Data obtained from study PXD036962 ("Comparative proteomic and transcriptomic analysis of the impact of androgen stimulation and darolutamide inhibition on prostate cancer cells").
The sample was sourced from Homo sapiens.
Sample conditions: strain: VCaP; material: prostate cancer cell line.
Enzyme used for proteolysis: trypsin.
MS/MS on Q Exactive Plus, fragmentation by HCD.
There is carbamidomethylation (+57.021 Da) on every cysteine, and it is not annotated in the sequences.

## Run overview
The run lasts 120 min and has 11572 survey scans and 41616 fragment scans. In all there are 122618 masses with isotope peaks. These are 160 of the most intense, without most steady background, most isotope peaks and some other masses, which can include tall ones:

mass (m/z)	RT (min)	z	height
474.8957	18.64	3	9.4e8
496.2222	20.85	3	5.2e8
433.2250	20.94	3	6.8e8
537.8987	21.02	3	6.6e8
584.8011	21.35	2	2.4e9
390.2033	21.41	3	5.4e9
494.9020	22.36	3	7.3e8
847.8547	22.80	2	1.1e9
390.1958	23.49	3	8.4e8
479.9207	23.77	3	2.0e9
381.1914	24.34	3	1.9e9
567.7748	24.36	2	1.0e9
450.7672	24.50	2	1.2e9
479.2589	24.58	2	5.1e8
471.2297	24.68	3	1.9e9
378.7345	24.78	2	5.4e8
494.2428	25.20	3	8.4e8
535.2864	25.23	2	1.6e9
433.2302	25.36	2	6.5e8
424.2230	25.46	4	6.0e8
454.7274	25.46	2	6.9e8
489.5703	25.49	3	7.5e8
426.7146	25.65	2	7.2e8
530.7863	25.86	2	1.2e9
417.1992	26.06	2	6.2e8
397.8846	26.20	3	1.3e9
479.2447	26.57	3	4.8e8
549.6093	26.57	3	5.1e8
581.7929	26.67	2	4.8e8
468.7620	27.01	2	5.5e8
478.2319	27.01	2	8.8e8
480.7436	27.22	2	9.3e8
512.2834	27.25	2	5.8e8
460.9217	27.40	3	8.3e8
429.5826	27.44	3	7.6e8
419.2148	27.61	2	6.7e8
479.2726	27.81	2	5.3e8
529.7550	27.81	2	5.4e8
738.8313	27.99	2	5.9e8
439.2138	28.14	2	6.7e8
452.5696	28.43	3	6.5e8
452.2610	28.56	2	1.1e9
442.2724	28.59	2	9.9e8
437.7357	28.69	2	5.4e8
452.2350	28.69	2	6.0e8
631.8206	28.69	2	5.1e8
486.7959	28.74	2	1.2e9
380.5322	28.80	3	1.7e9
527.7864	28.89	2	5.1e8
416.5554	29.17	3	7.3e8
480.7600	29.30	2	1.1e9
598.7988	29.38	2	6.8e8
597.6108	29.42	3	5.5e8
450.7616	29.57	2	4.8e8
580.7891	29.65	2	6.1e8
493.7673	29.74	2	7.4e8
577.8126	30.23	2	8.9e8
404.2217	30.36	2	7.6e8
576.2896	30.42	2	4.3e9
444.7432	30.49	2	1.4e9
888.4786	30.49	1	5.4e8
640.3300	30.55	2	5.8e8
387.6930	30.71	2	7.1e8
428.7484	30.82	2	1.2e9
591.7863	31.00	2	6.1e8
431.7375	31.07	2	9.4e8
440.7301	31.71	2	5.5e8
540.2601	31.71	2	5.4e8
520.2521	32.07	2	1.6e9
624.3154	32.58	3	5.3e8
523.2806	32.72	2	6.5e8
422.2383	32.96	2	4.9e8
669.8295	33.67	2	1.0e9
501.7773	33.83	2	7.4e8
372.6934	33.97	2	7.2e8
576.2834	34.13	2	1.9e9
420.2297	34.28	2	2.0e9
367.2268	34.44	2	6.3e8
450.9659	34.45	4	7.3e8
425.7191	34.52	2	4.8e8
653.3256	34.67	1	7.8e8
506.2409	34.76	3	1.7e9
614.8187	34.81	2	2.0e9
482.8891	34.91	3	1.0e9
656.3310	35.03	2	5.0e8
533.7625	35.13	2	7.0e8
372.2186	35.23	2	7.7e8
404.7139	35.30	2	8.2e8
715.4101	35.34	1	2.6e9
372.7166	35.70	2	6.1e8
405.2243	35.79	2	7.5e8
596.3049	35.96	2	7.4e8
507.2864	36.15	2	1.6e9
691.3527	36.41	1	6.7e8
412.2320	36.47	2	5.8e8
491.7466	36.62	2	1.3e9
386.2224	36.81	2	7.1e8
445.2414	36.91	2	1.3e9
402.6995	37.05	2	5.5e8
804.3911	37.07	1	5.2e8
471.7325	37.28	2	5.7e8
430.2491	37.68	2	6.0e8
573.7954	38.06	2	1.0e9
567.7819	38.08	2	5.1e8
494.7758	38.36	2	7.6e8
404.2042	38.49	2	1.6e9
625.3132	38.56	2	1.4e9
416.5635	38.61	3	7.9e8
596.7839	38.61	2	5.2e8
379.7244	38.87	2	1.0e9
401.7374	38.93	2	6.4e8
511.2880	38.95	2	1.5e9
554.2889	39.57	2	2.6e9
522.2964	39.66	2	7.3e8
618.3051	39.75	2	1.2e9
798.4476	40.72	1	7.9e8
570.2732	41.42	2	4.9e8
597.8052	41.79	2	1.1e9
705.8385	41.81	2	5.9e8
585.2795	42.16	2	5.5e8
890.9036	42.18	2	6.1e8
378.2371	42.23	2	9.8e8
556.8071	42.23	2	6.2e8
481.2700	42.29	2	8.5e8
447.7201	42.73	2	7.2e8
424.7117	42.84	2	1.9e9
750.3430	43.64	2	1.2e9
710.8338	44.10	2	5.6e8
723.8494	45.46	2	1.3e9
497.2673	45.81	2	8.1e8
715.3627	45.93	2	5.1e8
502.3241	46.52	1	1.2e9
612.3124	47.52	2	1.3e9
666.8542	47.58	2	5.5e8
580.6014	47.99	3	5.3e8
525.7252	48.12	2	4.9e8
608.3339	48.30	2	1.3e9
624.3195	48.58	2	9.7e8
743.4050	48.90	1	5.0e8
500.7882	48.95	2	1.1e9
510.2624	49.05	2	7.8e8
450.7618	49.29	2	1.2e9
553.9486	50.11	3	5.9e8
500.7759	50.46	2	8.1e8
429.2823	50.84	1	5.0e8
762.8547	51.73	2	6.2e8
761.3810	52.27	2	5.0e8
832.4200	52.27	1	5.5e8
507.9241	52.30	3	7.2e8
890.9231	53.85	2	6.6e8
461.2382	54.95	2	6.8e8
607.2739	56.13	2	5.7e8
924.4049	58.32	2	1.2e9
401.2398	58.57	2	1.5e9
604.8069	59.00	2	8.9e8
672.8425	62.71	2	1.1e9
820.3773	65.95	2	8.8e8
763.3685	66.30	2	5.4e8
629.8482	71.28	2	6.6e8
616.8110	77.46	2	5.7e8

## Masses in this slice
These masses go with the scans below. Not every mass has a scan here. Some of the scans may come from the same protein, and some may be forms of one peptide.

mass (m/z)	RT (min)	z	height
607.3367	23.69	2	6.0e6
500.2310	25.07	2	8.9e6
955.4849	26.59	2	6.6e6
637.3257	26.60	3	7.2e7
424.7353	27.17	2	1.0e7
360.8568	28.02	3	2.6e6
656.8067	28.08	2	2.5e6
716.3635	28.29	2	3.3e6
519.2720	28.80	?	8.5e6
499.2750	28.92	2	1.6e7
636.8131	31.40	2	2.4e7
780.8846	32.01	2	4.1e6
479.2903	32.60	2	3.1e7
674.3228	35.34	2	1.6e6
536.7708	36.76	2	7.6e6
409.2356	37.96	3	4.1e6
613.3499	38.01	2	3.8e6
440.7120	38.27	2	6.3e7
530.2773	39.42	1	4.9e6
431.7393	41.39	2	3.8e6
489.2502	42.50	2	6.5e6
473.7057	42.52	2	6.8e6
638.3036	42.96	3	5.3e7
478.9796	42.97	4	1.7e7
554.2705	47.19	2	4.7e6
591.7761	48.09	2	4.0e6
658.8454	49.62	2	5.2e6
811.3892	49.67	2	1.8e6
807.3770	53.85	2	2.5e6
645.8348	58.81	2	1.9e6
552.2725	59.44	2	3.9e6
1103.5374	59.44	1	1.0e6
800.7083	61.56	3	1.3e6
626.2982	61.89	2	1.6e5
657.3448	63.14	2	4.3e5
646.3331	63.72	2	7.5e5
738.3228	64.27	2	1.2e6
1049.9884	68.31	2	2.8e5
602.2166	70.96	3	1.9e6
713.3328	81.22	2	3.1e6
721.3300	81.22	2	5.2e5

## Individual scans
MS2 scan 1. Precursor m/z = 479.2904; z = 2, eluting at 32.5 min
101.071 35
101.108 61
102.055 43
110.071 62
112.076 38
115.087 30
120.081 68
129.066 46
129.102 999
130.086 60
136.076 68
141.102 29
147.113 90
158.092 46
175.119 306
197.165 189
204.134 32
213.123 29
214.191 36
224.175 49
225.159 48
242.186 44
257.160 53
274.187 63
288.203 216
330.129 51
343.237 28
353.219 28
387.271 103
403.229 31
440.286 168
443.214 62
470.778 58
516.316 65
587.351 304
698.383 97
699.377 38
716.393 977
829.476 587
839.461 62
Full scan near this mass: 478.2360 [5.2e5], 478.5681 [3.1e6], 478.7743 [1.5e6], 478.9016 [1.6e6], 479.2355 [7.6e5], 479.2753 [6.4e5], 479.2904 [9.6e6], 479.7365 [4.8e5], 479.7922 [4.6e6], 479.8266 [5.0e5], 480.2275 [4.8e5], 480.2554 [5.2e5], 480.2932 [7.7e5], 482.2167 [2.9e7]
Peak labels:
- y1, 175.119
- y2, 274.187
- y3, 387.271
- y4, 516.316
- y5, 587.351
- y6, 716.393
- y7, 829.476
- b2, 242.186
- y1-NH3, 158.092
- y2-NH3, 257.160
- y6-H2O, 698.383
- b2-H2O, 224.175
- b2-NH3, 225.159
- b3-H2O, 353.219
- b4-NH3²⁺, 213.123
- a1, 101.108
- a2, 214.191
- a3, 343.237
- precursor-NH3²⁺, 470.778
- internal EAE, 330.129
- internal IEAE, 443.214
- imm E, 102.055
Plausible peptides:
1. KIEAEIVR (0.99)
From: Sphingosine-1-phosphate lyase 1 (SGPL1, O95470)

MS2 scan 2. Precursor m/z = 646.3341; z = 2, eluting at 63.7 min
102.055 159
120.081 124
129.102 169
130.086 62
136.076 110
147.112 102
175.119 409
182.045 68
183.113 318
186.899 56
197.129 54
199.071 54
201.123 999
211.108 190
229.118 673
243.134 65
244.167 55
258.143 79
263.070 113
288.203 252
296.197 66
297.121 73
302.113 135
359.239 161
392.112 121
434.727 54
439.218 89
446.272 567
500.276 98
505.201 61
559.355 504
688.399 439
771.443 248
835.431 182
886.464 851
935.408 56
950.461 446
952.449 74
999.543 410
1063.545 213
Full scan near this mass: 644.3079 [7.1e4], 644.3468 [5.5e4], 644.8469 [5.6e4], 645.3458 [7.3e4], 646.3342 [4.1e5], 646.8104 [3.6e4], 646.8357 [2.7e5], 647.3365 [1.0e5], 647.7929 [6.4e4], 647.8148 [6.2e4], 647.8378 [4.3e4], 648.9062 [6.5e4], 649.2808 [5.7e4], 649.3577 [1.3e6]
Peak labels:
- y1, 175.119
- y2, 288.203
- y3, 359.239
- y4, 446.272
- y5, 559.355
- y6, 688.399
- y7, 835.431
- y8, 950.461
- y9, 1063.545
- b2, 229.118
- y8-CH4SO, 886.464
- y9-CH4SO, 999.543
- b2-H2O, 211.108
- b4-H2O, 439.218
- a1, 102.055
- a2, 201.123
- internal EL, 243.134
- internal DM[+15.9949], 263.070
- internal DM[+15.9949]E, 392.112
Plausible peptides:
1. EVIDM[+15.9949]ELSALR (0.99)
From: E3 ubiquitin-protein ligase RNF213 (RNF213, Q63HN8)

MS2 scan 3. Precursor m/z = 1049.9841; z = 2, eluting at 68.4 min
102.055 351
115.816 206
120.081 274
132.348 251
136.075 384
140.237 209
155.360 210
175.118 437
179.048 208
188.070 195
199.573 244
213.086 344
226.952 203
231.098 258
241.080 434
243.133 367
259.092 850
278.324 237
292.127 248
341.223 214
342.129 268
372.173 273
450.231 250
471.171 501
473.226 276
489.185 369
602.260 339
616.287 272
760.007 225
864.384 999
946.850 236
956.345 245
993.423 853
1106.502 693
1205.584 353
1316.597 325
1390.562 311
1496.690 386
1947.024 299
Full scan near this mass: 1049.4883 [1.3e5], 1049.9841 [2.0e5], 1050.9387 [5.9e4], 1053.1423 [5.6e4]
Peak labels:
- y4, 450.231
- y8, 864.384
- y9, 993.423
- y10, 1106.502
- y11, 1205.584
- y13, 1496.690
- b2, 231.098
- b4, 489.185
- b5, 602.260
- y12-NH3, 1316.597
- b2-H2O, 213.086
- b3-H2O, 342.129
- b4-H2O, 471.171
- a1, 102.055
- internal EE-H2O, 241.080
- internal EL, 243.133
- internal EE, 259.092
- internal YQ, 292.127
- internal EEL, 372.173
- imm Y, 136.075
Plausible peptides:
1. ETEELYQVIEGQNDTMAK with an M+1 precursor (0.90)
From: Myomegalin (PDE4DIP, Q5VU43)

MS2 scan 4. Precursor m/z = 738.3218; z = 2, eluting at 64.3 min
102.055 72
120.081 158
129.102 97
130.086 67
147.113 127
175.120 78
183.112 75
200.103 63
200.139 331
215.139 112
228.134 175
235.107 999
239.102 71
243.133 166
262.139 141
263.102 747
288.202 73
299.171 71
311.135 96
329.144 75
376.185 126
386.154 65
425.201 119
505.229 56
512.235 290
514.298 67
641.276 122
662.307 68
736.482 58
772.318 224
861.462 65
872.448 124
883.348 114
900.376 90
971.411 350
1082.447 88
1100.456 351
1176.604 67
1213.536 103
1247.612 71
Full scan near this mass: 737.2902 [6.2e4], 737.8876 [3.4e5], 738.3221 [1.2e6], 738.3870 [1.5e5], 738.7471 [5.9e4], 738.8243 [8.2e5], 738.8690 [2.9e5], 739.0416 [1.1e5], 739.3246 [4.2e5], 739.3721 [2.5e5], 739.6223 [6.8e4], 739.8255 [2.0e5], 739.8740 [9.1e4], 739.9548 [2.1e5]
Peak labels:
- y1, 147.113
- y2, 262.139
- y3, 425.201
- y4, 512.235
- y5, 641.276
- y6, 772.318
- y7, 900.376
- y8, 971.411
- y9, 1100.456
- y10, 1213.536
- b2, 263.102
- b3, 376.185
- b4, 505.229
- y1-H2O, 129.102
- y1-NH3, 130.086
- y7-NH3, 883.348
- y9-H2O, 1082.447
- a2, 235.107
- internal AQ, 200.103
- internal IE-CO, 215.139
- internal IE, 243.133
- internal EAQ-H2O, 311.135
- internal EAQ, 329.144
- imm E, 102.055
- imm F, 120.081
Plausible peptides:
1. DFIEAQMESYDK (0.99)
From: Small conductance calcium-activated potassium channel protein 2 (KCNN2, Q9H2S1)

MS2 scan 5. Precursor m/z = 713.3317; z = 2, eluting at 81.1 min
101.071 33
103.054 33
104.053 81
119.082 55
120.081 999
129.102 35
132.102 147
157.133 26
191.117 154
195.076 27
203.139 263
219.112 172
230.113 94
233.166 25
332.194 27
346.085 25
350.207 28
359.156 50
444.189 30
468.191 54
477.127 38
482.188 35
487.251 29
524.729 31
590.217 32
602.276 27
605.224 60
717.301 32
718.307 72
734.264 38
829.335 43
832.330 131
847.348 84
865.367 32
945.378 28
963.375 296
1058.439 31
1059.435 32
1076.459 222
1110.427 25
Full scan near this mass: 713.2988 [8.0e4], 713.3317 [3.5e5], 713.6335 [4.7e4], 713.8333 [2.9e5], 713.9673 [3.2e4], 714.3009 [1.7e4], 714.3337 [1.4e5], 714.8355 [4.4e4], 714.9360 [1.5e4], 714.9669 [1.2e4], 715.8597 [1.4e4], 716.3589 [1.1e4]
Peak labels:
- y1, 132.102
- y2, 203.139
- y3, 350.207
- b2, 230.113
- b3, 359.156
- b4, 487.251
- b5, 602.276
- b6, 717.301
- b7, 832.330
- b8, 963.375
- b8²⁺, 482.188
- b9, 1076.459
- y3-H2O, 332.194
- b9-H2O, 1058.439
- b9-NH3, 1059.435
- internal FA-CO, 191.117
- internal FA, 219.112
- internal DDD, 346.085
- internal DDDM, 477.127
- imm Q, 101.071
- imm M, 104.053
- imm F, 120.081
Plausible peptides:
1. TQEKDDDMLFAL (0.99)
From: Target of Myb1 membrane trafficking protein (TOM1, O60784)

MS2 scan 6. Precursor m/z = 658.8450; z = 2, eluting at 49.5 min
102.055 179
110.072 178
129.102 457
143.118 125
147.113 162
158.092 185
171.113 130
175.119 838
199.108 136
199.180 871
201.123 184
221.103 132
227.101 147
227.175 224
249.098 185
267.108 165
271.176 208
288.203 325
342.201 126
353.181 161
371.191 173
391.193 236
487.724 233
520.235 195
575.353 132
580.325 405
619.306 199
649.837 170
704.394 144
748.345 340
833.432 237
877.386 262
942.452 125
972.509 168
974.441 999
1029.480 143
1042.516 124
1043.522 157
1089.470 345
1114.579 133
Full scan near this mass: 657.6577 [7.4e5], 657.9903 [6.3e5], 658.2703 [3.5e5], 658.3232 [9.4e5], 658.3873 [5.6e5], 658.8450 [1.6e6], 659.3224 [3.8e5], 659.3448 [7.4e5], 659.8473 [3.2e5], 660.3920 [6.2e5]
Peak labels:
- y1, 175.119
- y2, 288.203
- y5, 575.353
- y6, 704.394
- y7, 833.432
- y10²⁺, 580.325
- b8, 942.452
- b9, 1029.480
- y1-NH3, 158.092
- y2-NH3, 271.176
- y8-NH3, 972.509
- precursor-H2O²⁺, 649.837
- imm E, 102.055
Plausible peptides:
1. [+27.9949]-EGIREETVSLR (0.85)
2. something unlisted (0.15)
From: Proteasome subunit beta type-1 (PSMB1, P20618)

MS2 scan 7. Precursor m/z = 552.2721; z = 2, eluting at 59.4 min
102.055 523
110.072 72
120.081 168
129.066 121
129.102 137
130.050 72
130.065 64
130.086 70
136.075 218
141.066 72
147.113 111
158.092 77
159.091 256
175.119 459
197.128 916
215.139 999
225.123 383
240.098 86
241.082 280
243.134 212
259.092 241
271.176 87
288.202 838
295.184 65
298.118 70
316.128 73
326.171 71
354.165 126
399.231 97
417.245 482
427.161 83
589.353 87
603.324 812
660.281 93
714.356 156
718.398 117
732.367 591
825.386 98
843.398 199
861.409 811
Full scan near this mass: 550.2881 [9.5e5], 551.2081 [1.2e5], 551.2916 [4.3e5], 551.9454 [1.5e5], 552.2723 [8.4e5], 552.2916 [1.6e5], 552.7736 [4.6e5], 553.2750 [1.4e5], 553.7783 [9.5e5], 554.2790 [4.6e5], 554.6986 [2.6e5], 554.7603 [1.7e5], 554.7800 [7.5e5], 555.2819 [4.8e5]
Peak labels:
- y1, 175.119
- y2, 288.202
- y3, 417.245
- y4, 603.324
- y5, 732.367
- y6, 861.409
- b2, 243.134
- y1-NH3, 158.092
- y2-NH3, 271.176
- y3-H2O, 399.231
- y5-H2O, 714.356
- y6-H2O, 843.398
- b2-H2O, 225.123
- b3-H2O, 354.165
- a1, 102.055
- a2, 215.139
- internal EE-H2O, 241.082
- internal EE, 259.092
- internal EW-H2O, 298.118
- internal EW, 316.128
- imm W, 159.091
Plausible peptides:
1. ELEEWELR (0.99)
From: Ankyrin repeat domain-containing protein 13A (ANKRD13A, Q8IZ07)

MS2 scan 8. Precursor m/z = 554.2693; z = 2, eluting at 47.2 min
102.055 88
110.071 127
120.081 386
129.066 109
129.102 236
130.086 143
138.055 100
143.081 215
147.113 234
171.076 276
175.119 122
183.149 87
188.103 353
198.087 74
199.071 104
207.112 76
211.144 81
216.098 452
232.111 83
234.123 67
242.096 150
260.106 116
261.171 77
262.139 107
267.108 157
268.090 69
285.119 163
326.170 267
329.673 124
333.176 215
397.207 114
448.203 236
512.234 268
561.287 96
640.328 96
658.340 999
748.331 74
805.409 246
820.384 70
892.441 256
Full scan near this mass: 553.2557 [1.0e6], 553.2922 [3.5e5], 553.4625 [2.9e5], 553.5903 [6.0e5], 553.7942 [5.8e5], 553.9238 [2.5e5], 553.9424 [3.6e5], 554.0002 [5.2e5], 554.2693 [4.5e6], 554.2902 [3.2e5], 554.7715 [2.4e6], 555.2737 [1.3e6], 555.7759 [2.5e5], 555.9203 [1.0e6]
Peak labels:
- y1, 147.113
- y2, 262.139
- y3, 333.176
- y4, 448.203
- y5, 561.287
- y6, 658.340
- y6²⁺, 329.673
- y7, 805.409
- y8, 892.441
- b2, 216.098
- y1-H2O, 129.102
- y1-NH3, 130.086
- y6-H2O, 640.328
- b2-H2O, 198.087
- b2-NH3, 199.071
- b3-H2O, 285.119
- a2, 188.103
- internal PL-CO, 183.149
- internal PL, 211.144
- internal PLD, 326.170
- internal PLDA, 397.207
- internal PLDAD, 512.234
- imm F, 120.081
Plausible peptides:
1. NTSFPLDADK (0.99)
From: Phospholipid-transporting ATPase IC (ATP8B1, O43520)

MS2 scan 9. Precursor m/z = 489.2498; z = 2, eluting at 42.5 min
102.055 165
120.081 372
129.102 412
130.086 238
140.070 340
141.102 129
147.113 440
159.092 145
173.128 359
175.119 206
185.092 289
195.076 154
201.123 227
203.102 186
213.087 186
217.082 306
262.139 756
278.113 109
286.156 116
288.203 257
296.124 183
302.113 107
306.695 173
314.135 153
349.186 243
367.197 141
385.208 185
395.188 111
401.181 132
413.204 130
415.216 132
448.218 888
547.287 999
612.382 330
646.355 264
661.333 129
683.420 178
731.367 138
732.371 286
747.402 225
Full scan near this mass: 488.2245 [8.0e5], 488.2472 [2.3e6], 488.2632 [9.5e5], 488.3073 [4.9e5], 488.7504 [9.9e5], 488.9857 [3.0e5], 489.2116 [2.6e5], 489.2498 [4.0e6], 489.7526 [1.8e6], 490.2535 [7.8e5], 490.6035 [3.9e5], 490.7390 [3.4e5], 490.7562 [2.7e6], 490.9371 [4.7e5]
Peak labels:
- y1, 147.113
- y2, 262.139
- y3, 448.218
- y4, 547.287
- y5, 646.355
- y6, 747.402
- y1-H2O, 129.102
- y1-NH3, 130.086
- b2-H2O, 213.087
- b3-H2O, 314.135
- b4-H2O, 413.204
- a1, 102.055
- a2, 203.102
- internal TV-CO, 173.128
- internal TV, 201.123
- internal VW, 286.156
- internal WD, 302.113
- internal VWD, 401.181
- imm W, 159.092
Plausible peptides:
1. ETTVVWDK (0.99)
From: Glycerol kinase 3 (GK3, Q14409) (or a close relative)

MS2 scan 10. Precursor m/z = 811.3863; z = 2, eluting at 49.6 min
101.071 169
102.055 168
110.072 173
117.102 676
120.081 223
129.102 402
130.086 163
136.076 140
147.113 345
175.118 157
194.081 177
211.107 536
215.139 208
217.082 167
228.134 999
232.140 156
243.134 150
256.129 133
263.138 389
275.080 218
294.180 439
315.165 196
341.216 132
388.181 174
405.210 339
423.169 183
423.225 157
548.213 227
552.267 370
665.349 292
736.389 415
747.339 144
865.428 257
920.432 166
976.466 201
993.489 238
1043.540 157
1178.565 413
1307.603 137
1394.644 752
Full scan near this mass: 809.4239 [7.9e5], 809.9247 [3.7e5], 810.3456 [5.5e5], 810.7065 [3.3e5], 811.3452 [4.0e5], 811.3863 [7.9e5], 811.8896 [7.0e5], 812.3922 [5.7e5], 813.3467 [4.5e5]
Peak labels:
- y1, 147.113
- y2, 294.180
- y3, 423.225
- y4, 552.267
- y5, 665.349
- y6, 736.389
- y7, 865.428
- y8, 993.489
- y10, 1178.565
- y11, 1307.603
- y12, 1394.644
- b2, 228.134
- b3, 315.165
- y1-H2O, 129.102
- y1-NH3, 130.086
- y3-H2O, 405.210
- y8-NH3, 976.466
- b2-NH3, 211.107
- internal LE-CO, 215.139
- internal SE, 217.082
- internal LE, 243.134
- imm Q, 101.071
- imm E, 102.055
- imm F, 120.081
Plausible peptides:
1. VQSEGQQEALEEFK (0.99)
From: Phospholipid-transporting ATPase ABCA3 (ABCA3, Q99758)

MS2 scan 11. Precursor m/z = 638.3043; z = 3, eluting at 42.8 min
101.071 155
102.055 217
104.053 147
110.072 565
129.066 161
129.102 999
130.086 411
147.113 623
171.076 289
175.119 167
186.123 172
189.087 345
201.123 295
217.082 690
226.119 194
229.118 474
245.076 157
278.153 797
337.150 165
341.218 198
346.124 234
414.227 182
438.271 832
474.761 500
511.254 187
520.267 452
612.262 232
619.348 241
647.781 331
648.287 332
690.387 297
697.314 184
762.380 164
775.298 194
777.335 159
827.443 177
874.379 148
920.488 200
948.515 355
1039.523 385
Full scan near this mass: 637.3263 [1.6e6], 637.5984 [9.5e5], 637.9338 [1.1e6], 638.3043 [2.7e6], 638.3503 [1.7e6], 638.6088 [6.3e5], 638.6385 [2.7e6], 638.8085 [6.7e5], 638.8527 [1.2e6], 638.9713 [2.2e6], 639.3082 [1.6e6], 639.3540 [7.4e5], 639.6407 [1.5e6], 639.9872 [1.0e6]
Peak labels:
- y1, 147.113
- y2, 278.153
- y5, 619.348
- y6, 690.387
- y7, 827.443
- y7²⁺, 414.227
- y9, 1039.523
- y9²⁺, 520.267
- b2, 217.082
- b3, 346.124
- b8, 874.379
- b11²⁺, 612.262
- b12²⁺, 647.781
- b13²⁺, 697.314
- y1-H2O, 129.102
- y1-NH3, 130.086
- a2, 189.087
- internal GK, 186.123
- internal DE, 245.076
- imm E, 102.055
- imm M, 104.053
- imm H, 110.072
- b12²⁺ isotope, 648.287
Plausible peptides:
1. TDEEGKDVPDHAVLEMK (0.99)
From: Heterogeneous nuclear ribonucleoprotein U-like protein 1 (HNRNPUL1, Q9BUJ2)

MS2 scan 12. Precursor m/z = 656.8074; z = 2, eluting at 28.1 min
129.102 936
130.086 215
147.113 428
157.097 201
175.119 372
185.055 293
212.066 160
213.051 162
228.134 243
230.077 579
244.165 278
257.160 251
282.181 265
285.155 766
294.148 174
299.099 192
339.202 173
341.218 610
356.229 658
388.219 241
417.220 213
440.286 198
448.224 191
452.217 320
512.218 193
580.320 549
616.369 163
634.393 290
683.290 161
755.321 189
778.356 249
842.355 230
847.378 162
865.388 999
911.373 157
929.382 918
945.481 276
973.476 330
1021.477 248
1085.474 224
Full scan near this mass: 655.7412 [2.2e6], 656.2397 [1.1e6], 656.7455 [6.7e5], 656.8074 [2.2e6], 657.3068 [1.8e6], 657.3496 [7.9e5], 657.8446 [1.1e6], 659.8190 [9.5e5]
Peak labels:
- y1, 147.113
- y2, 294.148
- y4, 452.217
- y7, 755.321
- y8, 842.355
- y9, 929.382
- y11, 1085.474
- b3, 228.134
- b4, 285.155
- y1-H2O, 129.102
- y1-NH3, 130.086
- y4-CH4SO, 388.219
- y8-CH4SO, 778.356
- y9-CH4SO, 865.388
- y9-H2O, 911.373
- y11-CH4SO, 1021.477
- a4, 257.160
Plausible peptides:
1. GGLGVSSSTDGTM[+15.9949]K (0.99)
From: Proteasomal ATPase-associated factor 1 (PAAF1, Q9BRP4)

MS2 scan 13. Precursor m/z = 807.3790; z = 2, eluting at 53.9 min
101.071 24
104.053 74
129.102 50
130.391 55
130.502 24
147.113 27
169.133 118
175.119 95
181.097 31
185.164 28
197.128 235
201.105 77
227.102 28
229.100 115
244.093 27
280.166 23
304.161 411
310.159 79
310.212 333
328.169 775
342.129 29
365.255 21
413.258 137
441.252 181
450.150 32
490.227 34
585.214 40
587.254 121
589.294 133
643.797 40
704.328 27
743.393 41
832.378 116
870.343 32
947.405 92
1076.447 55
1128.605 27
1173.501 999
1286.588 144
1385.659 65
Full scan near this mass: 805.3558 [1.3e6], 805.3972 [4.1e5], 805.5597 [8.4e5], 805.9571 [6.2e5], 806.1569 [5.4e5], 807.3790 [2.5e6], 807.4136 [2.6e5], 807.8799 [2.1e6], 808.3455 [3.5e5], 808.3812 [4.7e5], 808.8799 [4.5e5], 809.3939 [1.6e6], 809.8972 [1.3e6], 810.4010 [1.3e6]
Peak labels:
- y1, 175.119
- y2, 304.161
- y4, 490.227
- y5, 589.294
- y7, 832.378
- y8, 947.405
- y9, 1076.447
- y10, 1173.501
- y10²⁺, 587.254
- y11, 1286.588
- y11²⁺, 643.797
- y12, 1385.659
- b2, 229.100
- b3, 328.169
- b4, 441.252
- b3-H2O, 310.159
- a2, 201.105
- a4, 413.258
- internal PV-CO, 169.133
- internal PV, 197.128
- internal PE, 227.102
- internal DQ, 244.093
- internal PVL, 310.212
- internal PED, 342.129
- internal PEDQD, 585.214
- imm Q, 101.071
- imm M, 104.053
Plausible peptides:
1. MPVLPEDQDVADER (0.99)
From: Phospholipid-transporting ATPase ABCA3 (ABCA3, Q99758)

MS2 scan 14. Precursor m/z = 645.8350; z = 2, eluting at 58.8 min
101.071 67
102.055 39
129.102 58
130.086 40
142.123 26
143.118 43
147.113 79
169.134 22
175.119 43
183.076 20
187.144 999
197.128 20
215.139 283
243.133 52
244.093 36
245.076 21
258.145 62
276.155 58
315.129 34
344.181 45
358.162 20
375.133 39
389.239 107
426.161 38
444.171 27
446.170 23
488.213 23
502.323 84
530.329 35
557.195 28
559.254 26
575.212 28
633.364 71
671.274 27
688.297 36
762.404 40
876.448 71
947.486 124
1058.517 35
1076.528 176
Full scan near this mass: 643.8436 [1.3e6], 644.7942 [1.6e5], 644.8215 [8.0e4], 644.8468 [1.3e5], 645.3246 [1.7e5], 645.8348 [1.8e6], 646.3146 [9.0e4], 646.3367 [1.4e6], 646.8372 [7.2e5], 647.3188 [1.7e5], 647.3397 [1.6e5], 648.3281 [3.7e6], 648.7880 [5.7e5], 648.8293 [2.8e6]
Peak labels:
- y1, 147.113
- y2, 276.155
- y3, 389.239
- y4, 502.323
- y5, 633.364
- y6, 762.404
- y7, 876.448
- y8, 947.486
- y9, 1076.528
- b2, 215.139
- b3, 344.181
- y1-H2O, 129.102
- y1-NH3, 130.086
- y2-H2O, 258.145
- y9-H2O, 1058.517
- b2-H2O, 197.128
- a2, 187.144
- internal LE, 243.133
- internal NE, 244.093
- internal EAN, 315.129
- internal NEM, 375.133
- internal EANE, 444.171
- internal ANEM, 446.170
- internal NEML, 488.213
- imm E, 102.055
Plausible peptides:
1. TLEANEMLLEK (0.99)
From: Myomegalin (PDE4DIP, Q5VU43)

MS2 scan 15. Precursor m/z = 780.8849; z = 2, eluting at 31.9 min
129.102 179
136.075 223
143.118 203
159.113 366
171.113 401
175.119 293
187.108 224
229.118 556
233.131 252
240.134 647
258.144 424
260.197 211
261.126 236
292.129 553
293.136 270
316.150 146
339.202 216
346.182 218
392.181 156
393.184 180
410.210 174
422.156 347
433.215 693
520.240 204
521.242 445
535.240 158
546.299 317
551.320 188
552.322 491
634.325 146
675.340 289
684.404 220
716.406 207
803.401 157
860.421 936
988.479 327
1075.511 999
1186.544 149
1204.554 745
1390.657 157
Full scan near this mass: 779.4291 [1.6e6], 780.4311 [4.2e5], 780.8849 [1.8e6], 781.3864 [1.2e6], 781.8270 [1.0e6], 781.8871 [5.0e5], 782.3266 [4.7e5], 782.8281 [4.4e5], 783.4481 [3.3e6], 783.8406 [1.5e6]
Peak labels:
- y1, 175.119
- y3, 346.182
- y4, 433.215
- y5, 546.299
- y6, 675.340
- y7, 803.401
- y8, 860.421
- y9, 988.479
- y10, 1075.511
- y11, 1204.554
- y13, 1390.657
- b2, 171.113
- b3, 258.144
- y11-H2O, 1186.544
- b3-H2O, 240.134
- b4-H2O, 339.202
- a2, 143.118
- internal SV-CO, 159.113
- internal SV, 187.108
- internal VE, 229.118
- internal SVE, 316.150
Plausible peptides:
1. VASVESQGQEISGNR (0.99)
From: Myomegalin (PDE4DIP, Q5VU43)

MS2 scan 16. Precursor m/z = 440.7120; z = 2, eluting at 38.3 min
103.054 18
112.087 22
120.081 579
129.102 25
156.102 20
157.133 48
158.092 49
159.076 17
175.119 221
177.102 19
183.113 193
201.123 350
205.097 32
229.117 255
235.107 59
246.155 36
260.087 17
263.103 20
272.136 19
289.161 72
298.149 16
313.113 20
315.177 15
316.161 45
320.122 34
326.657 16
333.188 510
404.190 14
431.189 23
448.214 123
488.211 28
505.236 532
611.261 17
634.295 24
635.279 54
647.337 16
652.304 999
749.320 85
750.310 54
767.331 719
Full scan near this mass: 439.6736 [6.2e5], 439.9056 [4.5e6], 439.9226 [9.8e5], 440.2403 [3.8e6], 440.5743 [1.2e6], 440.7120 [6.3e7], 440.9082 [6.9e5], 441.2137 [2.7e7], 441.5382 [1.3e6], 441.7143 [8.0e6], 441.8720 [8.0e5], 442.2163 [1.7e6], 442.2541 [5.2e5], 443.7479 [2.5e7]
Peak labels:
- y1, 175.119
- y2, 246.155
- y3, 333.188
- y4, 448.214
- y5, 505.236
- y6, 652.304
- y6²⁺, 326.657
- y7, 767.331
- b2, 229.117
- y1-NH3, 158.092
- y3-H2O, 315.177
- y3-NH3, 316.161
- y4-NH3, 431.189
- y5-NH3, 488.211
- y6-H2O, 634.295
- y7-H2O, 749.320
- y7-NH3, 750.310
- a2, 201.123
- internal SA, 159.076
- internal FG-CO, 177.102
- internal FG, 205.097
- internal DF-CO, 235.107
- internal GDS, 260.087
- internal DF, 263.103
- internal DFG, 320.122
- imm R-NH3, 112.087
- imm F, 120.081
Plausible peptides:
1. IDFGDSAR (0.99)
From: Guanine nucleotide-binding protein G(i) subunit alpha-1 (GNAI1, P63096)

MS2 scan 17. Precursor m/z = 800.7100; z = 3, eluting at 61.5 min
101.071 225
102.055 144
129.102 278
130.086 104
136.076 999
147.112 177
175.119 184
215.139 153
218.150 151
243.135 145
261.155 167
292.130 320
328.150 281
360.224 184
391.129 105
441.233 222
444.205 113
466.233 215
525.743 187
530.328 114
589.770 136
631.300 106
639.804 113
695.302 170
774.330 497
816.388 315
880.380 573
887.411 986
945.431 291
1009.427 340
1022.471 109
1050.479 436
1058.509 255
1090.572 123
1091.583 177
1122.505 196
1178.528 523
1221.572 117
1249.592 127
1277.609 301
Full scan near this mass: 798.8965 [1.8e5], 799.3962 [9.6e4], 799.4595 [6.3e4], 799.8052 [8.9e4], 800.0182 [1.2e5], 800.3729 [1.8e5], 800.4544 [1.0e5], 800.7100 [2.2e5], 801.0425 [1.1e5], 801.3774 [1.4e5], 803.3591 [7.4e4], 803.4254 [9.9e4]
Peak labels:
- y1, 147.112
- y2, 218.150
- y4, 466.233
- y6, 695.302
- y8, 880.380
- y9, 1009.427
- y10, 1122.505
- y11, 1221.572
- b6, 774.330
- b7, 887.411
- b7²⁺, 444.205
- b8, 1050.479
- b8²⁺, 525.743
- b9, 1178.528
- b9²⁺, 589.770
- b10, 1277.609
- y1-H2O, 129.102
- y1-NH3, 130.086
- y6-CH4SO, 631.300
- y8-CH4SO, 816.388
- y9-CH4SO, 945.431
- y10-CH4SO, 1058.509
- a1, 102.055
- internal EL-CO, 215.139
- internal EL, 243.135
- internal YQ, 292.130
- imm Q, 101.071
- imm Y, 136.076
Plausible peptides:
1. ERETEELYQVIEGQNDTM[+15.9949]AK with an M+1 precursor (0.99)
From: Myomegalin (PDE4DIP, Q5VU43)

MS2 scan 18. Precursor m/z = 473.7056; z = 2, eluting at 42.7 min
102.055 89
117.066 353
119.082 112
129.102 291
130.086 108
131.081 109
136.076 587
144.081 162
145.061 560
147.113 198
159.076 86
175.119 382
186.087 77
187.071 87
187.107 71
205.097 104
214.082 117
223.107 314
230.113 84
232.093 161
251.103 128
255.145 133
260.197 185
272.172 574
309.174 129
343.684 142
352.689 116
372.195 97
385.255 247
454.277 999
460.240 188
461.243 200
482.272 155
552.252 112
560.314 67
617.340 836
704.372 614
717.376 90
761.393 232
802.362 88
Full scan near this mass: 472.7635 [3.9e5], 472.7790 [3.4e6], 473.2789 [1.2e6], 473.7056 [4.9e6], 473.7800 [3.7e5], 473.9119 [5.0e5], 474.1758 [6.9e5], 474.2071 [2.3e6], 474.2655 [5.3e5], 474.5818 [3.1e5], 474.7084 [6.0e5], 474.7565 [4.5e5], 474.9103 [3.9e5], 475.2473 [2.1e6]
Peak labels:
- y1, 175.119
- y2, 272.172
- y3, 385.255
- y4, 552.252
- b2, 145.061
- b3, 232.093
- y2-NH3, 255.145
- y4-H3PO4, 454.277
- y5-H3PO4, 617.340
- y5-H3PO4²⁺, 309.174
- y6-H3PO4, 704.372
- y6-H3PO4²⁺, 352.689
- y7-H3PO4, 761.393
- b3-H2O, 214.082
- a2, 117.066
- internal SY-CO, 223.107
- internal SY, 251.103
- imm Y, 136.076
Plausible peptides:
1. SGSYS[+79.9663]LPR (0.99)
From: Specifically androgen-regulated gene protein (SARG, Q9BW04)

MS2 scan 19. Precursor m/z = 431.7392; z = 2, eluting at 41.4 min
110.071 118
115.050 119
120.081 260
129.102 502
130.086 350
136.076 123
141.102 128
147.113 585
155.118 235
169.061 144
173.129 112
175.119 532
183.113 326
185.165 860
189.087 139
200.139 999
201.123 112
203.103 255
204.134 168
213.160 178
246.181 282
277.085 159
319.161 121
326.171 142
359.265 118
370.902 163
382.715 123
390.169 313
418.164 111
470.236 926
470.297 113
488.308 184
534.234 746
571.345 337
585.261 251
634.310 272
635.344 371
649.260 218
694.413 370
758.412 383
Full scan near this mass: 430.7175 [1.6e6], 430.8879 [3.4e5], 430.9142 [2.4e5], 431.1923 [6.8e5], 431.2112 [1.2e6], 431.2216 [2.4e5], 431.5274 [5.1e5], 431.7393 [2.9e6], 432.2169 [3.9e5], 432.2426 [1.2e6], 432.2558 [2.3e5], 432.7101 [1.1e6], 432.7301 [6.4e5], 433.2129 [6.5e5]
Peak labels:
- y1, 147.113
- y2, 246.181
- y3, 359.265
- y4, 488.308
- y5, 635.344
- y1-H2O, 129.102
- y1-NH3, 130.086
- y4-H2O, 470.297
- y5-CH4SO, 571.345
- a2, 200.139
- internal LM[+15.9949]E, 390.169
Plausible peptides:
1. NLM[+15.9949]EIVK (0.99)
From: AP-3 complex subunit delta-1 (AP3D1, O14617)

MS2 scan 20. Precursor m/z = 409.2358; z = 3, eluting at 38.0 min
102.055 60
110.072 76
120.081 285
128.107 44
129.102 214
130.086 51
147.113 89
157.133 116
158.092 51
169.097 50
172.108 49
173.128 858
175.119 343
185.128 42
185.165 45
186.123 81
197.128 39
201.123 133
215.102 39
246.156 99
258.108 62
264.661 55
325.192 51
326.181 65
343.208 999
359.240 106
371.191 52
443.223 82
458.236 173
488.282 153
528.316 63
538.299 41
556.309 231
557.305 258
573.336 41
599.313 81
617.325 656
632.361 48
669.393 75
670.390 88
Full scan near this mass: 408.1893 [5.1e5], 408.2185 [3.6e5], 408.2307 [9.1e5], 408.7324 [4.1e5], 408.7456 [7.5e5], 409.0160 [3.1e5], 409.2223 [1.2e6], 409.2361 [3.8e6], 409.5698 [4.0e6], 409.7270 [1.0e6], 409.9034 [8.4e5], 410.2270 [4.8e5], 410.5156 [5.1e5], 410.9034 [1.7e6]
Peak labels:
- y1, 175.119
- y2, 246.156
- y3, 343.208
- y3²⁺, 172.108
- y4, 458.236
- y5, 557.305
- y6, 670.390
- b2, 186.123
- b5, 443.223
- b6, 556.309
- b7, 669.393
- y1-NH3, 158.092
- y3-NH3, 326.181
- b2-NH3, 169.097
- b6-H2O, 538.299
- a6, 528.316
- internal AI-CO, 157.133
- internal AI, 185.128
- internal VD, 215.102
- internal EGA, 258.108
- internal EGAI, 371.191
- imm E, 102.055
Plausible peptides:
1. GKEGAIIVDPAR (0.99)
From: Protein unc-45 homolog A (UNC45A, Q9H3U1)

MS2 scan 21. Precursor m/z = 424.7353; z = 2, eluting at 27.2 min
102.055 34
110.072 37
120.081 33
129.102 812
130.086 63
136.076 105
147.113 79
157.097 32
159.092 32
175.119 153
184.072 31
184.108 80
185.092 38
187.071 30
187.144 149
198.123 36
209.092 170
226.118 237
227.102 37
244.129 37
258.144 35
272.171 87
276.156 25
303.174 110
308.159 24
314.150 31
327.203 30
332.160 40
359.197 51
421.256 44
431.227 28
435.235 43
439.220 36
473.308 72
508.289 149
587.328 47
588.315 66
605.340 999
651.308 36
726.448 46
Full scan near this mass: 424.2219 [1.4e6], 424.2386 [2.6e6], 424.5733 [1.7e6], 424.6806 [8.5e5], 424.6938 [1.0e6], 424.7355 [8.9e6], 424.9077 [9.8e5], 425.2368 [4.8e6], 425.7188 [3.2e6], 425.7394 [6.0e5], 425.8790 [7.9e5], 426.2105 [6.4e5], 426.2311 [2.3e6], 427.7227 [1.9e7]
Peak labels:
- y1, 175.119
- y3, 421.256
- y4, 508.289
- y5, 605.340
- y5²⁺, 303.174
- b2, 244.129
- y5-H2O, 587.328
- y5-NH3, 588.315
- b2-H2O, 226.118
- b2-NH3, 227.102
- internal PS-CO, 157.097
- internal PS, 185.092
- internal PSF-H2O, 314.150
- internal PSF, 332.160
- internal PSFV, 431.227
- imm F, 120.081
Plausible peptides:
1. DKPSFVR (0.95)
From: Protein unc-45 homolog A (UNC45A, Q9H3U1)

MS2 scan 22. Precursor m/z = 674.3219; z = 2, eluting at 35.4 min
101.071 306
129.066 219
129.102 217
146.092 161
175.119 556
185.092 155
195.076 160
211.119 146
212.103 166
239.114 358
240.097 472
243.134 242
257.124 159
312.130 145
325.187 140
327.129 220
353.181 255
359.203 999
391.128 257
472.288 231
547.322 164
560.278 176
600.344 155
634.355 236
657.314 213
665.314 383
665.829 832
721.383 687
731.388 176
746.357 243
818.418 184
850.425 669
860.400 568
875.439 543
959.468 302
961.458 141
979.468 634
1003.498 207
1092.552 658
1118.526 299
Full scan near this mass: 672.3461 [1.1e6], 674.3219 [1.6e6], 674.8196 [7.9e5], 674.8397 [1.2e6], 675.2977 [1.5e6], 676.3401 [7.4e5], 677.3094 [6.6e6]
Peak labels:
- y1, 175.119
- y3, 359.203
- y4, 472.288
- y5, 600.344
- y6, 731.388
- y7, 818.418
- y8, 875.439
- y9, 1003.498
- y10, 1118.526
- b2-H2O, 212.103
- b3-H2O, 327.129
- a1, 101.071
- precursor-H2O²⁺, 665.314
Plausible peptides:
1. QTDQGSMQIPSR (0.99)
From: Myomegalin (PDE4DIP, Q5VU43)

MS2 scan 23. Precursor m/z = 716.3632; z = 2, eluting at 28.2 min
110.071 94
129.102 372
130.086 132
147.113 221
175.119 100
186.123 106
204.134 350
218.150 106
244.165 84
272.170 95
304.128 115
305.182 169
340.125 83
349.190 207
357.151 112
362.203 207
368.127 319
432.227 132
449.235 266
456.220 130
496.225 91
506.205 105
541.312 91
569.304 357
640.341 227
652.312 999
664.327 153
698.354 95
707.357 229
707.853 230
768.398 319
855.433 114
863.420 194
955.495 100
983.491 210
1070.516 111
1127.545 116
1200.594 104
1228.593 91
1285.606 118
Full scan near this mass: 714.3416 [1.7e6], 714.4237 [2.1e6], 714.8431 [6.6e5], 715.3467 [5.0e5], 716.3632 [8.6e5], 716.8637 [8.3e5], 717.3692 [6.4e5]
Peak labels:
- y1, 147.113
- y2, 204.134
- y3, 305.182
- y4, 362.203
- y5, 449.235
- y7, 664.327
- y9, 863.420
- b3, 357.151
- b4, 456.220
- b5, 569.304
- b6, 640.341
- b7, 768.398
- b8, 855.433
- b9, 983.491
- b10, 1070.516
- b11, 1127.545
- b12, 1228.593
- b13, 1285.606
- y1-H2O, 129.102
- y1-NH3, 130.086
- y2-H2O, 186.123
- b3-NH3, 340.125
- a5, 541.312
- a9, 955.495
- a12, 1200.594
- precursor-H2O²⁺, 707.357
- precursor-NH3²⁺, 707.853
Plausible peptides:
1. [+27.9949]-GRDVIAQSQSGTGK (0.80)
2. something unlisted (0.20)
From: Eukaryotic initiation factor 4A-III (EIF4A3, P38919), if the peptide is right

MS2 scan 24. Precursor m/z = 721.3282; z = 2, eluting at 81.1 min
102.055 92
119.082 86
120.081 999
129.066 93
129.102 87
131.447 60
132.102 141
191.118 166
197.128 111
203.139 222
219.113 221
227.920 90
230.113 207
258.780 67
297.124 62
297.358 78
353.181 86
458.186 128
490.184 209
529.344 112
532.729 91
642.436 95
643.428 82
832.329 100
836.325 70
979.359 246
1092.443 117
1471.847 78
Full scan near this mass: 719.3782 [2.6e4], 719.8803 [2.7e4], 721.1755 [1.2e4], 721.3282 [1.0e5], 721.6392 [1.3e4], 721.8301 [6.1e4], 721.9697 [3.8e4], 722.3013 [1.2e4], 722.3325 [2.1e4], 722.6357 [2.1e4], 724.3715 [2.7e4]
Against scan 5, the neutral mass is about 15.99 Da heavier. Recurring here: that scan's b2, b7, y1 and y2. Moved by the same mass, divided by the ion's charge: that scan's b8 to 979.359, b8²⁺ to 490.184, b9 to 1092.443.
Peak labels:
- y1, 132.102
- y2, 203.139
- b2, 230.113
- b7, 832.329
- b8, 979.359
- b8²⁺, 490.184
- b9, 1092.443
- internal FA-CO, 191.118
- internal FA, 219.113
- imm E, 102.055
- imm F, 120.081
Plausible peptides:
1. TQEKDDDM[+15.9949]LFAL (0.99)
From: Target of Myb1 membrane trafficking protein (TOM1, O60784)

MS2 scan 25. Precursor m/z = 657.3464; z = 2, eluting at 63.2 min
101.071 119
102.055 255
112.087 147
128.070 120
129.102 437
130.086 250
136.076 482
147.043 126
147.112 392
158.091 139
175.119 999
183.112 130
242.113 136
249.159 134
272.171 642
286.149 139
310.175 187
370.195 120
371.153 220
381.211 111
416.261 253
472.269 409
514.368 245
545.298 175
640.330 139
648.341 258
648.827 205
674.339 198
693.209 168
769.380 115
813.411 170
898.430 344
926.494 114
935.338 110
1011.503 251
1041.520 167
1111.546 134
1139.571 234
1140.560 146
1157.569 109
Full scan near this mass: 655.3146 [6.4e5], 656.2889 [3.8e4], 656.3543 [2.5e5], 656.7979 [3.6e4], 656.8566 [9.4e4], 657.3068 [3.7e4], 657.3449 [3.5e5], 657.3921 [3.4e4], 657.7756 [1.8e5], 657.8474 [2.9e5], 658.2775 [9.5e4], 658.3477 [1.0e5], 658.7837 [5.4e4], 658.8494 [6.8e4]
Peak labels:
- y1, 175.119
- y3, 416.261
- y4, 545.298
- y5, 674.339
- y7²⁺, 472.269
- b1, 128.070
- b2, 242.113
- b3, 371.153
- b5, 640.330
- b6, 769.380
- b7, 898.430
- b8, 1011.503
- b9, 1139.571
- y1-NH3, 158.091
- y2-NH3, 286.149
- y6-NH3, 813.411
- y7-NH3, 926.494
- precursor-H2O²⁺, 648.341
- precursor-NH3²⁺, 648.827
- imm Q, 101.071
- imm E, 102.055
- imm R-NH3, 112.087
Plausible peptides:
1. [+27.9949]-VNELREELQR (0.90)
From: Heterogeneous nuclear ribonucleoprotein U-like protein 1 (HNRNPUL1, Q9BUJ2)

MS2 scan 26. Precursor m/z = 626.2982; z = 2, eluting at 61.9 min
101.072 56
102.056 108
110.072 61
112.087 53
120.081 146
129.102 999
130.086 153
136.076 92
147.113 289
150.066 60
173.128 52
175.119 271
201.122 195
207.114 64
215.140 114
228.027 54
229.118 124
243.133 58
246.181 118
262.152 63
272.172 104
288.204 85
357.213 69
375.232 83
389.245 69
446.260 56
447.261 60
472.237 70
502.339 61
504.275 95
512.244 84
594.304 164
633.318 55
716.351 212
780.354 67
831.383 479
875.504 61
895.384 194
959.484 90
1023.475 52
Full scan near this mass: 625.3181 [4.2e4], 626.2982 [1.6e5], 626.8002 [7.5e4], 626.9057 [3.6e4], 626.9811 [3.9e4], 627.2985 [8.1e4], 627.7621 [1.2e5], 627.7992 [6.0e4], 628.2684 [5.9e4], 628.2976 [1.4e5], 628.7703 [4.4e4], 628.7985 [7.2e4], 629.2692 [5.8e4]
Peak labels:
- y1, 175.119
- y2, 288.204
- y3, 375.232
- y4, 504.275
- y5, 633.318
- y6, 780.354
- y7, 895.384
- y8, 1023.475
- y8²⁺, 512.244
- b2, 229.118
- b3, 357.213
- b4, 472.237
- y7-CH4SO, 831.383
- y8-CH4SO, 959.484
- a2, 201.122
- imm E, 102.056
- imm R-NH3, 112.087
Plausible peptides:
1. [+27.9949]-SLKDM[+15.9949]EESIR (0.85)
2. something unlisted (0.15)
From: Glucosidase 2 subunit beta (PRKCSH, P14314)

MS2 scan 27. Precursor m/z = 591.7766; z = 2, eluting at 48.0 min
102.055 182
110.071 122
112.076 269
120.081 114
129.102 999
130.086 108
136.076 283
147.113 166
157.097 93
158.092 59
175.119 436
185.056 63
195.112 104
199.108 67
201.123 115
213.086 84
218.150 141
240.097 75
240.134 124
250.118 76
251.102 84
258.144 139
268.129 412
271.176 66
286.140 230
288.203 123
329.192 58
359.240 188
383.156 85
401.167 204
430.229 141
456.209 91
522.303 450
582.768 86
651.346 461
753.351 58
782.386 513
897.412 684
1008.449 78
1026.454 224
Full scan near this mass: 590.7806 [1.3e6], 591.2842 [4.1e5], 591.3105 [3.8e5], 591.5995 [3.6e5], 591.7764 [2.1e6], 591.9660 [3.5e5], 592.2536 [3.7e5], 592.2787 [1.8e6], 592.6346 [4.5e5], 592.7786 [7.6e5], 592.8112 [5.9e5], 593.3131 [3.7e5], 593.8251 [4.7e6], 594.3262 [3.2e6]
Peak labels:
- y1, 175.119
- y2, 288.203
- y3, 359.240
- y4, 522.303
- y5, 651.346
- y6, 782.386
- y7, 897.412
- y8, 1026.454
- b1, 157.097
- b2, 286.140
- b3, 401.167
- y1-NH3, 158.092
- y2-NH3, 271.176
- b2-H2O, 268.129
- b3-H2O, 383.156
- a1, 129.102
- a2, 258.144
- precursor-H2O²⁺, 582.768
- imm E, 102.055
- imm Y, 136.076
Plausible peptides:
1. [+27.9949]-KEDMEYALR (0.90)
From: Serine/arginine-rich splicing factor 9 (SRSF9, Q13242)

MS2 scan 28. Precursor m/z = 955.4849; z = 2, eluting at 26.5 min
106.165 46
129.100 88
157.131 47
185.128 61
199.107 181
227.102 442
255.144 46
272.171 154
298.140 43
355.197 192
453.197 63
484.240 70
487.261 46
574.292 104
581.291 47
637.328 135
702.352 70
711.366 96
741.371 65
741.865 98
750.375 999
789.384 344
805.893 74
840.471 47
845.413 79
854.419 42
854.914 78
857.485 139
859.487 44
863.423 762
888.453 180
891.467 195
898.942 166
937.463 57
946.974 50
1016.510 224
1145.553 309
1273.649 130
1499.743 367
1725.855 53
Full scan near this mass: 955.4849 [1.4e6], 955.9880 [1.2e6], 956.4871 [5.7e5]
Peak labels:
- y2, 272.171
- y4, 487.261
- y5, 574.292
- y6, 702.352
- y7, 789.384
- y8, 888.453
- y9, 1016.510
- y10, 1145.553
- y11, 1273.649
- y13, 1499.743
- y13²⁺, 750.375
- y15²⁺, 863.423
- y16²⁺, 898.942
- b2, 185.128
- y2-NH3, 255.144
- y13-H2O²⁺, 741.371
- y13-NH3²⁺, 741.865
- y14-H2O²⁺, 805.893
- y15-H2O²⁺, 854.419
- y15-NH3²⁺, 854.914
- a2, 157.131
- precursor-NH3²⁺, 946.974
- internal PE-CO, 199.107
- internal PE, 227.102
- internal APE, 298.140
- internal PEK, 355.197
- internal PEPE, 453.197
- internal EPEK, 484.240
- internal PEPEK, 581.291
- internal PEKEQV, 711.366
Plausible peptides:
1. LAPEPEKEQVSQSSQPR (0.99)
From: Specifically androgen-regulated gene protein (SARG, Q9BW04)

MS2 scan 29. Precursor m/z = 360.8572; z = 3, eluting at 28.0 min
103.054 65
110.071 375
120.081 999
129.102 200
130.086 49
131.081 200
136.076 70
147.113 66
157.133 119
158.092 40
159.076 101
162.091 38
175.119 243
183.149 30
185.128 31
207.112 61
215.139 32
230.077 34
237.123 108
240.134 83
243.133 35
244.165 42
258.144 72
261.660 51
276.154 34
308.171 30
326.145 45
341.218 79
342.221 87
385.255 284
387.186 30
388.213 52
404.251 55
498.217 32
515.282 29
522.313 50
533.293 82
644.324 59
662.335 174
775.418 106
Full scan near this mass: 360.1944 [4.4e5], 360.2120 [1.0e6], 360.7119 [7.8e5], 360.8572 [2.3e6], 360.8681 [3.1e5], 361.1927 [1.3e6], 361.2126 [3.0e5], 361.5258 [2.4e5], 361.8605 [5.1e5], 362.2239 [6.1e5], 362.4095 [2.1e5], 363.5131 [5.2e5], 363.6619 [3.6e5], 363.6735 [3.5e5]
Peak labels:
- y1, 147.113
- y2, 276.154
- y3, 404.251
- y4, 533.293
- y5, 662.335
- y6, 775.418
- y6²⁺, 388.213
- y1-H2O, 129.102
- y1-NH3, 130.086
- y2-H2O, 258.144
- y4-H2O, 515.282
- y5-H2O, 644.324
- a2, 207.112
- internal SA-CO, 131.081
- internal AL-CO, 157.133
- internal SA, 159.076
- internal AL, 185.128
- internal LE-CO, 215.139
- internal LE, 243.133
- internal EEK, 387.186
- imm F, 120.081
Plausible peptides:
1. FSALEEKEK (0.99)
From: Myomegalin (PDE4DIP, Q5VU43)

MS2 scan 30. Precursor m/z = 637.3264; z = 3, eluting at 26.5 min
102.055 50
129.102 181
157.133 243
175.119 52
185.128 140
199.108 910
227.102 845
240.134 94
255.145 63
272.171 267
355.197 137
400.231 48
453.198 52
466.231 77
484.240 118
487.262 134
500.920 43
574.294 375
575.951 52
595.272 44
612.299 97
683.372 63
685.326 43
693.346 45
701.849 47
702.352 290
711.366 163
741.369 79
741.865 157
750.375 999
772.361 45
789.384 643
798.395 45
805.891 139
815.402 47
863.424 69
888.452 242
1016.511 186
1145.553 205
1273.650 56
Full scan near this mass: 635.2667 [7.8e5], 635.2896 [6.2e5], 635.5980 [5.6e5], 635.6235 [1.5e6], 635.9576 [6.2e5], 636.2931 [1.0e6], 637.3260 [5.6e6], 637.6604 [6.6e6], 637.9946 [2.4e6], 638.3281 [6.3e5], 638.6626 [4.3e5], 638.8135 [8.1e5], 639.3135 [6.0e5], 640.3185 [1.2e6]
The same neutral mass as scan 28, at another charge and at about the same time. Shared peaks include that scan's y6, y7, y8, y9, y10, y11, y13²⁺ and y15²⁺.
Peak labels:
- y1, 175.119
- y2, 272.171
- y3, 400.231
- y4, 487.262
- y5, 574.294
- y6, 702.352
- y7, 789.384
- y8, 888.452
- y9, 1016.511
- y10, 1145.553
- y11, 1273.650
- y12²⁺, 701.849
- y13²⁺, 750.375
- y15²⁺, 863.424
- y15³⁺, 575.951
- b2, 185.128
- y2-NH3, 255.145
- y6-NH3, 685.326
- y7-NH3, 772.361
- y13-H2O²⁺, 741.369
- y13-NH3²⁺, 741.865
- y14-H2O²⁺, 805.891
- a2, 157.133
- internal PE-CO, 199.108
- internal PE, 227.102
- internal PEK, 355.197
- internal PEPE, 453.198
- internal EPEK, 484.240
- internal PEKEQ, 612.299
- internal PEKEQV, 711.366
- imm E, 102.055
Plausible peptides:
1. LAPEPEKEQVSQSSQPR (0.99)
From: Specifically androgen-regulated gene protein (SARG, Q9BW04)

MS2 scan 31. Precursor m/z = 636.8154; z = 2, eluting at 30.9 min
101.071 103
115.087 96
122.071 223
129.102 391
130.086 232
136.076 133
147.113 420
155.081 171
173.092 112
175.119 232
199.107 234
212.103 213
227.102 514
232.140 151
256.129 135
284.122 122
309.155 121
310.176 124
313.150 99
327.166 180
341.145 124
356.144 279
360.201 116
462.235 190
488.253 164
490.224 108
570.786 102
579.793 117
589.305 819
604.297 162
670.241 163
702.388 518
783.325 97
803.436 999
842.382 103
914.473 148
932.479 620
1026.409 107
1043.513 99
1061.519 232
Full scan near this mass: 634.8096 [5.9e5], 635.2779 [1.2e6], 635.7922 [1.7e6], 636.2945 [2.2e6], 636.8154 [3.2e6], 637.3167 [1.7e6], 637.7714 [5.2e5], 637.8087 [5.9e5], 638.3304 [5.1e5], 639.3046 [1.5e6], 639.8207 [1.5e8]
Peak labels:
- y1, 175.119
- y2, 232.140
- y3, 360.201
- y4, 488.253
- y5, 589.305
- y6, 702.388
- y7, 803.436
- y8, 932.479
- y9, 1061.519
- y10²⁺, 579.793
- b3, 212.103
- b4, 341.145
- y8-H2O, 914.473
- y9-H2O, 1043.513
- y10-H2O²⁺, 570.786
- a4, 313.150
- internal GP, 155.081
- internal PE-CO, 199.107
- internal PE, 227.102
- internal GPE, 284.122
- internal PEE, 356.144
- imm Q, 101.071
Plausible peptides:
1. GGPEETITQQGR (0.99)
From: Specifically androgen-regulated gene protein (SARG, Q9BW04)

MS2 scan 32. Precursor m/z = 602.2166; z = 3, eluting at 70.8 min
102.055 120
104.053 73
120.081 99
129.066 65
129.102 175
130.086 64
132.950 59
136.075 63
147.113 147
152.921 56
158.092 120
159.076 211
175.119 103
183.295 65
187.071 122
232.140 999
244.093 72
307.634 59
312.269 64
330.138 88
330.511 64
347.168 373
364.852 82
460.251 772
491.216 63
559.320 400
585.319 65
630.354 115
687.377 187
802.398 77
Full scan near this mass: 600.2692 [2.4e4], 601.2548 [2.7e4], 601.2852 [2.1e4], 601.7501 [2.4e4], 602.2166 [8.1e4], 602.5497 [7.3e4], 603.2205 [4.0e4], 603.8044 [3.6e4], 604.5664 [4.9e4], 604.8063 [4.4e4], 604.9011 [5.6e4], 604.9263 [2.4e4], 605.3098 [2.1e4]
Peak labels: -
Plausible peptides: none found

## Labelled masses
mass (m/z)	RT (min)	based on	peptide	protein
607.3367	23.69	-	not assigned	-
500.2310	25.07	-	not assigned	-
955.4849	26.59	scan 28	LAPEPEKEQVSQSSQPR	SARG
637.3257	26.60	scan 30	LAPEPEKEQVSQSSQPR	SARG
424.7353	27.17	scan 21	DKPSFVR	UNC45A
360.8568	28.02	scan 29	FSALEEKEK	PDE4DIP
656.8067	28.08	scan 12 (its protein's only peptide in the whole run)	GGLGVSSSTDGTM[+15.9949]K	PAAF1 (rests on one peptide)
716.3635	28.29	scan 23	[+27.9949]-GRDVIAQSQSGTGK (uncertain)	EIF4A3, if the peptide is right
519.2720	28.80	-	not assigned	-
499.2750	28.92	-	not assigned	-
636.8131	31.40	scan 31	GGPEETITQQGR	SARG
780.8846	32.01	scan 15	VASVESQGQEISGNR	PDE4DIP
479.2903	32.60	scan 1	KIEAEIVR	SGPL1
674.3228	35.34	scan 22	QTDQGSMQIPSR	PDE4DIP
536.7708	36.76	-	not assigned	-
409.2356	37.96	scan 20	GKEGAIIVDPAR	UNC45A
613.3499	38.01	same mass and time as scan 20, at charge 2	GKEGAIIVDPAR	UNC45A
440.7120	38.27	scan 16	IDFGDSAR	GNAI1
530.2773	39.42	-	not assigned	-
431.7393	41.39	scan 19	NLM[+15.9949]EIVK	AP3D1
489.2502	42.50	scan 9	ETTVVWDK	GK3 (or a close relative)
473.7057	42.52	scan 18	SGSYS[+79.9663]LPR	SARG
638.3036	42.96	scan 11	TDEEGKDVPDHAVLEMK	HNRNPUL1
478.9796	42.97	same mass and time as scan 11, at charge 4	TDEEGKDVPDHAVLEMK	HNRNPUL1
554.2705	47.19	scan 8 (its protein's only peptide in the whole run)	NTSFPLDADK	ATP8B1 (rests on one peptide)
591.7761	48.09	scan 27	[+27.9949]-KEDMEYALR	SRSF9
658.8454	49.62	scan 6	[+27.9949]-EGIREETVSLR	PSMB1
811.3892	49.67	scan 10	VQSEGQQEALEEFK	ABCA3
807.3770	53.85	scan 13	MPVLPEDQDVADER	ABCA3
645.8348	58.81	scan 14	TLEANEMLLEK	PDE4DIP
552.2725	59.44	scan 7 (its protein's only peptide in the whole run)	ELEEWELR	ANKRD13A (rests on one peptide)
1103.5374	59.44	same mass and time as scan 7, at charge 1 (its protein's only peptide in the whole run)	ELEEWELR	ANKRD13A (rests on one peptide)
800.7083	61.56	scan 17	ERETEELYQVIEGQNDTM[+15.9949]AK with an M+1 precursor	PDE4DIP
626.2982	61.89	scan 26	[+27.9949]-SLKDM[+15.9949]EESIR	PRKCSH
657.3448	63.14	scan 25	[+27.9949]-VNELREELQR	HNRNPUL1
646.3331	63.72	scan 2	EVIDM[+15.9949]ELSALR	RNF213
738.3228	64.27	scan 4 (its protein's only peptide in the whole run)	DFIEAQMESYDK	KCNN2 (rests on one peptide)
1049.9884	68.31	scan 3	ETEELYQVIEGQNDTMAK with an M+1 precursor	PDE4DIP
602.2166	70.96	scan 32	not assigned	-
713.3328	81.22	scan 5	TQEKDDDMLFAL	TOM1
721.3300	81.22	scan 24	TQEKDDDM[+15.9949]LFAL	TOM1

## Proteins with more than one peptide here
- Scans 3, 14, 15, 17, 22 and 29: 6 peptides of Myomegalin (PDE4DIP, Q5VU43). These scans cover residues 294-313, 466-476, 496-504, 712-723 and 841-855 of its 2346 residues.
- Scans 10 and 13: 2 peptides of Phospholipid-transporting ATPase ABCA3 (ABCA3, Q99758). These scans cover residues 1352-1365 and 1615-1628 of its 1704 residues.
- Scans 11 and 25: 2 peptides of Heterogeneous nuclear ribonucleoprotein U-like protein 1 (HNRNPUL1, Q9BUJ2). These scans cover residues 8-17 and 546-562 of its 856 residues.
- Scans 18, 28, 30 and 31: 3 peptides of Specifically androgen-regulated gene protein (SARG, Q9BW04). These scans cover residues 95-106, 129-136 and 164-180 of its 601 residues.
- Scans 20 and 21: 2 peptides of Protein unc-45 homolog A (UNC45A, Q9H3U1). These scans cover residues 278-289 and 627-633 of its 944 residues.